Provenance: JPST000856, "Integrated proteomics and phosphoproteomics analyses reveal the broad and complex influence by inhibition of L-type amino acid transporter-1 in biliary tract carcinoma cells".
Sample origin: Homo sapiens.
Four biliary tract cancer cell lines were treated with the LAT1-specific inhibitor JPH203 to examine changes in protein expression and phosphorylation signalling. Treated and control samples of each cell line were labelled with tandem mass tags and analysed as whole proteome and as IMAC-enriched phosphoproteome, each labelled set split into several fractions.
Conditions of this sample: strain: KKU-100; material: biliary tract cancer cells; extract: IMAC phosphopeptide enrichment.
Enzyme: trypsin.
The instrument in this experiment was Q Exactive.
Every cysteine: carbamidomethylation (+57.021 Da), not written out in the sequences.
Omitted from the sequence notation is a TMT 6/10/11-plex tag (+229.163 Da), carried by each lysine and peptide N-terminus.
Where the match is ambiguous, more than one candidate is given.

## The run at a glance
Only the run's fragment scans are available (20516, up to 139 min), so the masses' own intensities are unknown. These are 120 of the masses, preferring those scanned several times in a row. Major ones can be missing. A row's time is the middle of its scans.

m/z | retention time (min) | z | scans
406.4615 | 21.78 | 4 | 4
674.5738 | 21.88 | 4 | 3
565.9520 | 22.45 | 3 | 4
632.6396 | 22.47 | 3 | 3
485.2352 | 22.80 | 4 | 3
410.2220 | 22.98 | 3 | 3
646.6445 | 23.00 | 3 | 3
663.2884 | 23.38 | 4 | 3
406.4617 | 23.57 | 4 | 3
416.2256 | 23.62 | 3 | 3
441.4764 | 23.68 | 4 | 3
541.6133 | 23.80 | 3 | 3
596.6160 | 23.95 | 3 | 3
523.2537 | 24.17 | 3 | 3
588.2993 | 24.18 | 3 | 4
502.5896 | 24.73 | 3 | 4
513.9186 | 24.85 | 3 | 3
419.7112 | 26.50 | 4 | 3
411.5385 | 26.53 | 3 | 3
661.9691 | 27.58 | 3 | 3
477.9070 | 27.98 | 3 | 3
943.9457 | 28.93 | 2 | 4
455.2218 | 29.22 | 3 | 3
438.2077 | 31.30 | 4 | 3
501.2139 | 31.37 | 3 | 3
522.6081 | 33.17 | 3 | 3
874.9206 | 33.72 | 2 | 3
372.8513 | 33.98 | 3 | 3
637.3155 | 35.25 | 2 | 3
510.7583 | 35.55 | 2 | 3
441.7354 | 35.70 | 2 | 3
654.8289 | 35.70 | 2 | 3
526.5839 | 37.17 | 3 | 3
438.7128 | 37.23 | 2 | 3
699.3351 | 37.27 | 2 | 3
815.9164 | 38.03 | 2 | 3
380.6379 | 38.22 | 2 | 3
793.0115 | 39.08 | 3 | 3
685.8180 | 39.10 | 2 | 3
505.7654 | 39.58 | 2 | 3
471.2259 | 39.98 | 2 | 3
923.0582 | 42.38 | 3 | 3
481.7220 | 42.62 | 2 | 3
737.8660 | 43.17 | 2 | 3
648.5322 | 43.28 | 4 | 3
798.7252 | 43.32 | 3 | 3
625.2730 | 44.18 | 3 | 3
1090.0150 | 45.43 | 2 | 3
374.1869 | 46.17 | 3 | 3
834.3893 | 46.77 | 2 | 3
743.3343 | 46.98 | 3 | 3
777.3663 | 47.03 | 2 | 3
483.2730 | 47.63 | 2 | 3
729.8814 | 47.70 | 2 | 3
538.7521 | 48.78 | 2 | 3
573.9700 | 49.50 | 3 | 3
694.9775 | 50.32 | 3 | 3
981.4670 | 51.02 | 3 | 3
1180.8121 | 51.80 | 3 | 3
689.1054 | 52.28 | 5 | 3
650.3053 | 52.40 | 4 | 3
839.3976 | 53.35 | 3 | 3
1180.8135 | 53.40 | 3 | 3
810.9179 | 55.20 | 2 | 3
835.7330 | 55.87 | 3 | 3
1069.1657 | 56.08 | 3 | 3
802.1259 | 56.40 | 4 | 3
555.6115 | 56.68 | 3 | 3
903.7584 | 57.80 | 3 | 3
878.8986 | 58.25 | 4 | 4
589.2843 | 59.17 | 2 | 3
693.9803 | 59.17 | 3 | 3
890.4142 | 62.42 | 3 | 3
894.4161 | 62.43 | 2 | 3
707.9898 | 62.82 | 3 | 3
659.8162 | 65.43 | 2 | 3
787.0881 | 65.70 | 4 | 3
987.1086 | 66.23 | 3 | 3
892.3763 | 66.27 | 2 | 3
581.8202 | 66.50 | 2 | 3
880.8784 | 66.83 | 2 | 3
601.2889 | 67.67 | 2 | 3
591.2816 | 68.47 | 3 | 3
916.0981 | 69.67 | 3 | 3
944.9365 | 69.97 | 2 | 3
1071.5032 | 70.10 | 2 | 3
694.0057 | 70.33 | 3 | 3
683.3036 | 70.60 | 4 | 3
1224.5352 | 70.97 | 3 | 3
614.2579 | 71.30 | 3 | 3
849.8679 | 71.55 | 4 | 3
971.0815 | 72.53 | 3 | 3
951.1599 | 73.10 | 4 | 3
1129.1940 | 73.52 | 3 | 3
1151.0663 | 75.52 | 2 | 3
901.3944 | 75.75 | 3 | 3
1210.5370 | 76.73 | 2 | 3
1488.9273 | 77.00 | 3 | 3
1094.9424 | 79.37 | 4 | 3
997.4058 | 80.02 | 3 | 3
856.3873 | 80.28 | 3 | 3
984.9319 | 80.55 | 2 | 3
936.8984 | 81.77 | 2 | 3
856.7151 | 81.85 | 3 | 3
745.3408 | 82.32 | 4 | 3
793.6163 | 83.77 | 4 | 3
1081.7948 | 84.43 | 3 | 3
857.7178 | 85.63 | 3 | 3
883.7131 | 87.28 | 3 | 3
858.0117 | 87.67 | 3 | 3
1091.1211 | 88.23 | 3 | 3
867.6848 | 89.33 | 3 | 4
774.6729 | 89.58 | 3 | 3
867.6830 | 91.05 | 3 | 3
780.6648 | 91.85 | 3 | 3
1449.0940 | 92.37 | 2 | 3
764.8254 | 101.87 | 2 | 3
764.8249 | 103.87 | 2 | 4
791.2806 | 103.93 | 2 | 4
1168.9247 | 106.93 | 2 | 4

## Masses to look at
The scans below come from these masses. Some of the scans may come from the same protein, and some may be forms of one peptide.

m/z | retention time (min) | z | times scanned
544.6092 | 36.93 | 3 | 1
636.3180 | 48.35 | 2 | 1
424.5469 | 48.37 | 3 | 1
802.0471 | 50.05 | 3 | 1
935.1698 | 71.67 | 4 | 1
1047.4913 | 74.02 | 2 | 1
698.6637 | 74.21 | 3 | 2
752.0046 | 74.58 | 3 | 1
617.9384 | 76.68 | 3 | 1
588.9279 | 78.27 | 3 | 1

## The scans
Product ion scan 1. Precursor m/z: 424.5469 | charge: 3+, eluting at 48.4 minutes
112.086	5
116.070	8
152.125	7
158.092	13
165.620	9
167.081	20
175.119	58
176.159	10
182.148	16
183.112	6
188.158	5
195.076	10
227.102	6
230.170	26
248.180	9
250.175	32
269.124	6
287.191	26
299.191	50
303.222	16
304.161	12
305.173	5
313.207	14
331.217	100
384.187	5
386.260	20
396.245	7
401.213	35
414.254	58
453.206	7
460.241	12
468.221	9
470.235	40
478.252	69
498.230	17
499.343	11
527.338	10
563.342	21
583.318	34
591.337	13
Identified fragments:
y1+ +R 175.119
y2+ +E 304.161
y3+ +P 401.213
b1+ +T 331.217
b2+ +M(+15.99) 478.252
b3+ +I 591.337
y1-NH3+ 158.092
y3-NH3+ 384.187
y4-H3PO4+ 470.235
y5-H3PO4+ 583.318
b2-CH4SO+ 414.254
b2-H2O+ 460.241
b3-CH4SO+ 527.338
a1+ 303.222
a3+ 563.342
int PE 227.102
Imm-R-NH3 112.086
cleaved tag 230.170
Top candidate: TM(+15.99)IIS(+79.97)PER - 99%

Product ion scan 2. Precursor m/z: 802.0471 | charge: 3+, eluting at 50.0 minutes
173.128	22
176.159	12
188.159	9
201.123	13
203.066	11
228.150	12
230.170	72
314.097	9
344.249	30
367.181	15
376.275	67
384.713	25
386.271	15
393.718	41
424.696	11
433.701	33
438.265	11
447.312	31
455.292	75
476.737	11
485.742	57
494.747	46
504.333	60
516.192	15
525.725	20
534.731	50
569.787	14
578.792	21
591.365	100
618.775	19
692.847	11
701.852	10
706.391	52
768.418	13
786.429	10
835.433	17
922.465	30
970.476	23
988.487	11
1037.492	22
Identified fragments:
y1+ +K 376.275
y2+ +A 447.312
y3+ +G 504.333
y4+ +S 591.365
y5+ +D 706.391
y6+ +E 835.433
y7+ +S 922.465
y8+ +D 1037.492
b1+ +R 386.271
b5++ 433.701
b7++ +SD 534.731
b2-H3PO4+ 455.292
b2-H3PO4++ 228.150
b4-H2O++ 367.181
b5-H3PO4+ 768.418
b5-H3PO4++ 384.713
b5-H2O++ 424.696
b7-H3PO4+ 970.476
b7-H3PO4++ 485.742
b7-H2O++ 525.725
b9-H3PO4++ 578.792
b9-H2O++ 618.775
b11-H3PO4++ 692.847
int SL-CO 173.128
int SL 201.123
int DS 203.066
int PTDSD 516.192
cleaved tag 230.170
Top candidate: RS(+79.97)PTDSDVSLDSEDSGAK - 95%

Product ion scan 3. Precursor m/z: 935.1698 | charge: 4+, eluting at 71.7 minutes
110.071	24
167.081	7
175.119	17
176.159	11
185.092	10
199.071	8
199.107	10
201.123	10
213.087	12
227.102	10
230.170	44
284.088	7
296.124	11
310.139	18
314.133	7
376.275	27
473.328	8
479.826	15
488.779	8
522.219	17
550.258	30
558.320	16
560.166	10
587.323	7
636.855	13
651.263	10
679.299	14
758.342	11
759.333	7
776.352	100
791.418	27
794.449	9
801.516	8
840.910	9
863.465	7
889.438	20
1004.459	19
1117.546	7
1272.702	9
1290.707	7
Identified fragments:
y1+ +R 175.119
y6+ 550.258
y7+ +E 679.299
y8+ +P 776.352
y9+ +I 889.438
y10+ +D 1004.459
y11+ +L 1117.546
b3+ +RGD 558.320
b5+ +VH 794.449
y8-H2O+ 758.342
y8-NH3+ 759.333
b6-H3PO4+ 863.465
b7-H3PO4++ 488.779
b10-H3PO4+ 1290.707
b13-NH3++ 840.910
int PS-H2O 167.081
int PS 185.092
int EP-CO 199.107
int LS 201.123
int PD 213.087
int EP 227.102
int EPS-H2O 296.124
int PPD 310.139
int EPS 314.133
int PPDPD 522.219
int PPDPDE 651.263
Imm-H 110.071
cleaved tag 230.170
Top candidate: RGDVHS(+79.97)LLSNPPDPDEPSES(+79.97)TLDIPEGGSSSR selected as M+1 - 25% / RGDVHS(+79.97)LLSNPPDPDEPS(+79.97)ESTLDIPEGGSSSR selected as M+1 - 25% / RGDVHS(+79.97)LLSNPPDPDEPSEST(+79.97)LDIPEGGSSSR selected as M+1 - 20% / RGDVHS(+79.97)LLS(+79.97)NPPDPDEPSESTLDIPEGGSSSR selected as M+1 - 5%
The peaks do not settle the modification site.

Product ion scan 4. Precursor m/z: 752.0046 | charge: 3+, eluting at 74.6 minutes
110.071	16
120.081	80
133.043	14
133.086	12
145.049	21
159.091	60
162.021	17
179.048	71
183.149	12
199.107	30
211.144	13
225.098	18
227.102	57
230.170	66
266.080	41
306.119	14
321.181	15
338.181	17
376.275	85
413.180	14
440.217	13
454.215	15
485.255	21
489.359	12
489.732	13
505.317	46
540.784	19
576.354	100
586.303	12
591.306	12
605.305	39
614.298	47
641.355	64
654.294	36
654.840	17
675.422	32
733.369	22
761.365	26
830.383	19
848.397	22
Identified fragments:
y1+ +C 179.048
y2+ +S 266.080
b6++ 454.215
b7++ +A 489.732
b10++ +AEE 654.294
b4-H3PO4+ 641.355
b4-H3PO4++ 321.181
b9-H3PO4++ 540.784
b10-H3PO4++ 605.305
b11-H3PO4++ 654.840
int PEW 413.180
Imm-C(cam) 133.043
Imm-W 159.091
cleaved tag 230.170
Top candidate: DRAS(+79.97)PAAAEEVVPEWASC - 90%

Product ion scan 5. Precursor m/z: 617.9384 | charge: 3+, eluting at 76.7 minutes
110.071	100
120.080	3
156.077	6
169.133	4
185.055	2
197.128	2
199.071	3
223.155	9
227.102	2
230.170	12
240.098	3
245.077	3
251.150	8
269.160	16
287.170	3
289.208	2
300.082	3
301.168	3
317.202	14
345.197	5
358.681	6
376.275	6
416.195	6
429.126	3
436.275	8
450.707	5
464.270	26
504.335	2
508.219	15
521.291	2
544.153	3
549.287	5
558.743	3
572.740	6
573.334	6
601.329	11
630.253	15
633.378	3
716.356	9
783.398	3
Identified fragments:
y2+ +HI 269.160
b1+ +S 317.202
b2+ +F 464.270
b3+ +H 601.329
b3++ 301.168
b4+ +D 716.356
b4++ 358.681
b5++ +D 416.195
y2-H2O+ 251.150
b6-H3PO4++ 450.707
b7-H3PO4++ 508.219
b8-H3PO4++ 572.740
b9-H3PO4++ 630.253
a1+ 289.208
a2+ 436.275
a3+ 573.334
int DE 245.077
Imm-H 110.071
Imm-F 120.080
cleaved tag 230.170
Top candidate: SFHDDS(+79.97)DEDLLHI - 99%

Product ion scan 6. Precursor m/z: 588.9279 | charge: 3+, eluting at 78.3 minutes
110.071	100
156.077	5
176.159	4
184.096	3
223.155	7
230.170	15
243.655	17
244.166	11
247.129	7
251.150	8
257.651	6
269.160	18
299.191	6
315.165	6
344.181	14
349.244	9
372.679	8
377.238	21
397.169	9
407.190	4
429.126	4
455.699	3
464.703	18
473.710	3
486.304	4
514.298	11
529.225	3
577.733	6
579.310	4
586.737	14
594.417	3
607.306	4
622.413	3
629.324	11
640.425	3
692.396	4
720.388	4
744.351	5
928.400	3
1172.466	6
Relative to scan 5, this peptide measures about 87.03 Da lighter. The peaks in common include that scan's y2+. Shifted by that mass, divided by the ion's charge: scan 5's b2+ to 377.238 (b1+ here), b3+ to 514.298 (b2+ here), b3++ to 257.651 (b2++ here), b4+ to 629.324 (b3+ here), b4++ to 315.165 (b3++ here).
Identified fragments:
y2+ +HI 269.160
b1+ +F 377.238
b2+ +H 514.298
b2++ 257.651
b3+ +D 629.324
b3++ 315.165
b4+ +D 744.351
b4++ 372.679
y2-H2O+ 251.150
b5-H3PO4++ 407.190
b6-H3PO4+ 928.400
b6-H3PO4++ 464.703
b7-H3PO4++ 529.225
b8-H3PO4+ 1172.466
b8-H3PO4++ 586.737
a1+ 349.244
a2+ 486.304
Imm-H 110.071
cleaved tag 230.170
Top candidate: FHDDS(+79.97)DEDLLHI - 99%

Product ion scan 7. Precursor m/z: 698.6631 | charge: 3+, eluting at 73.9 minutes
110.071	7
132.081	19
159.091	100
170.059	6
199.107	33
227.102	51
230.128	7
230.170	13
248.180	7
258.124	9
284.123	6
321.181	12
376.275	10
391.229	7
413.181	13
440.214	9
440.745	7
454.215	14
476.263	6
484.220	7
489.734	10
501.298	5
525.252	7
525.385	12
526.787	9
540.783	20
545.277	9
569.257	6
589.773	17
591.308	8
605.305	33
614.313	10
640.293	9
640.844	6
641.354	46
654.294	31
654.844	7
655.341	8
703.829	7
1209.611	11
Against scan 4, the neutral mass is about 160.02 Da lighter. The peaks in common include scan 4's b6++, b7++ and b10++.
Identified fragments:
b2+ +DR 501.298
b6++ 454.215
b7++ +A 489.734
b8++ +A 525.252
b9++ +E 589.773
b10++ +E 654.294
b11++ +V 703.829
b4-H3PO4+ 641.354
b4-H3PO4++ 321.181
b7-H3PO4++ 440.745
b8-H3PO4++ 476.263
b9-H3PO4++ 540.783
b10-H3PO4+ 1209.611
b10-H3PO4++ 605.305
b11-H3PO4++ 654.844
int PE-CO 199.107
int PE 227.102
int WA-CO 230.128
int WA 258.124
int PEW 413.181
int PAAAE 440.214
int PEWA 484.220
int PAAAEE 569.257
Imm-W 159.091
cleaved tag 230.170
b11-H3PO4++ isotope 655.341
Top candidate: DRAS(+79.97)PAAAEEVVPEWAS - 99%

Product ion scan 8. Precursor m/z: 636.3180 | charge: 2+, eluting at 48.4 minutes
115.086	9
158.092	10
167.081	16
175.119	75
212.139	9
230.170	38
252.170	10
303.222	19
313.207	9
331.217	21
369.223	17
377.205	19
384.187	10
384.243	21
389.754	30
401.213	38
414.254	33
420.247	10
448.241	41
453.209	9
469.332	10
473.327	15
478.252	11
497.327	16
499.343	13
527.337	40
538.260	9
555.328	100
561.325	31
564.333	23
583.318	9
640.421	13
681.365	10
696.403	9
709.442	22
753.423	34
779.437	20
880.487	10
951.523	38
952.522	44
The same neutral mass as scan 1, in a different charge state and at about the same time. Shared peaks include that scan's b1+, b2+, y1+ and y3+.
Identified fragments:
y1+ +R 175.119
y3+ +PE 401.213
b1+ +T 331.217
b2+ +M(+15.99) 478.252
y1-NH3+ 158.092
y3-NH3+ 384.187
y5-H3PO4+ 583.318
y6-H3PO4+ 696.403
b2-CH4SO+ 414.254
b3-CH4SO+ 527.337
b4-CH4SO+ 640.421
a1+ 303.222
cleaved tag 230.170
Top candidate: TM(+15.99)IIS(+79.97)PER - 99%

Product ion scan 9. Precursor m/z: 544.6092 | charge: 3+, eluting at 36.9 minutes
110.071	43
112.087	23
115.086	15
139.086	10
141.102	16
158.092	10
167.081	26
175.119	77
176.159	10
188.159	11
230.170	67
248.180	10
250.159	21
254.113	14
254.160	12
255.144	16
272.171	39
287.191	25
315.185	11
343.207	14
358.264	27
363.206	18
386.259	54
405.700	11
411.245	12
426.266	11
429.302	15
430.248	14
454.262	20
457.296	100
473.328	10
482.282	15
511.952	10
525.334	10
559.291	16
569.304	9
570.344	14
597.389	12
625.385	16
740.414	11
Identified fragments:
y1+ +R 175.119
y4++ +APR 250.159
y6++ +PE 363.206
b1+ +G 287.191
b2+ +V 386.259
b3+ +A 457.296
b5+ +PA 625.385
b6+ +D 740.414
y1-NH3+ 158.092
y3-NH3+ 411.245
y4-NH3+ 482.282
a2+ 358.264
a3+ 429.302
a5+ 597.389
p-H3PO4+++ 511.952
int PR 254.160
Imm-R-NH3 112.087
cleaved tag 230.170
Top candidate: GVAPADS(+79.97)PEAPRR - 98%

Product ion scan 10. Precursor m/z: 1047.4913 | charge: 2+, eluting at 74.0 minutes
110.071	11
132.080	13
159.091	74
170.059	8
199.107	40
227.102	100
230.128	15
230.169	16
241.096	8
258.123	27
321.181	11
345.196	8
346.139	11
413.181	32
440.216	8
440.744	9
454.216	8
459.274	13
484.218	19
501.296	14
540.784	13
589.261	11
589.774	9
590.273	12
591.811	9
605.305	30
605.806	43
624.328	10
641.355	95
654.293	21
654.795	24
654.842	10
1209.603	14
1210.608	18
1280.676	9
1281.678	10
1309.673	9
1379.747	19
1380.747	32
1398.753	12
Same neutral mass as scan 7, in a different charge state and at about the same time. The peaks in common include that scan's b2+, b9++ and b10++.
Identified fragments:
y5+ 589.261
b1+ +D 345.196
b2+ +R 501.296
b9++ 589.774
b10++ +E 654.293
b4-H3PO4+ 641.355
b9-H3PO4++ 540.784
b10-H3PO4+ 1209.603
b10-H3PO4++ 605.305
b11-H3PO4++ 654.842
int PEW 413.181
int PAAAE 440.216
int PEWA 484.218
Imm-W 159.091
cleaved tag 230.169
b9++ isotope 590.273
b10-H3PO4++ isotope 605.806
b10++ isotope 654.795
b10-H3PO4+ isotope 1210.608
Top candidate: DRAS(+79.97)PAAAEEVVPEWAS - 90%

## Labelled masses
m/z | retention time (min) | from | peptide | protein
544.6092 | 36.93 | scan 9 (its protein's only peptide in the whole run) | GVAPADS(+79.97)PEAPRR | ANKIB1 (rests on one peptide)
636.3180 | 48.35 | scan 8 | TM(+15.99)IIS(+79.97)PER | SF3B1
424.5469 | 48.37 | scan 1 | TM(+15.99)IIS(+79.97)PER | SF3B1
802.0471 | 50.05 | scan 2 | RS(+79.97)PTDSDVSLDSEDSGAK | SYNPO
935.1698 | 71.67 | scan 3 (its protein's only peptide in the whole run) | RGDVHS(+79.97)LLSNPPDPDEPSES(+79.97)TLDIPEGGSSSR selected as M+1 (only a guess) | ANKIB1, if the peptide is right (rests on one peptide)
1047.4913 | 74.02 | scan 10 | DRAS(+79.97)PAAAEEVVPEWAS | SYNPO (or a close relative)
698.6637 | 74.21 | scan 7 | DRAS(+79.97)PAAAEEVVPEWAS | SYNPO (or a close relative)
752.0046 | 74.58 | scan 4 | DRAS(+79.97)PAAAEEVVPEWASC | SYNPO (or a close relative)
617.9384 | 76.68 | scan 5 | SFHDDS(+79.97)DEDLLHI | IGF2R
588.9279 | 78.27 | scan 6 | FHDDS(+79.97)DEDLLHI | IGF2R

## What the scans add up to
- Scans 2, 4, 7 and 10: 3 peptides of Isoform 2 of Synaptopodin (SYNPO, Q8N3V7-2). These scans cover residues 438-455 and 853-870 of its 903 residues. 2 of the peptides could also come from a close relative.
- Scans 5 and 6: 2 peptides of Cation-independent mannose-6-phosphate receptor (IGF2R, P11717). These scans cover residues 2479-2491 of its 2491 residues.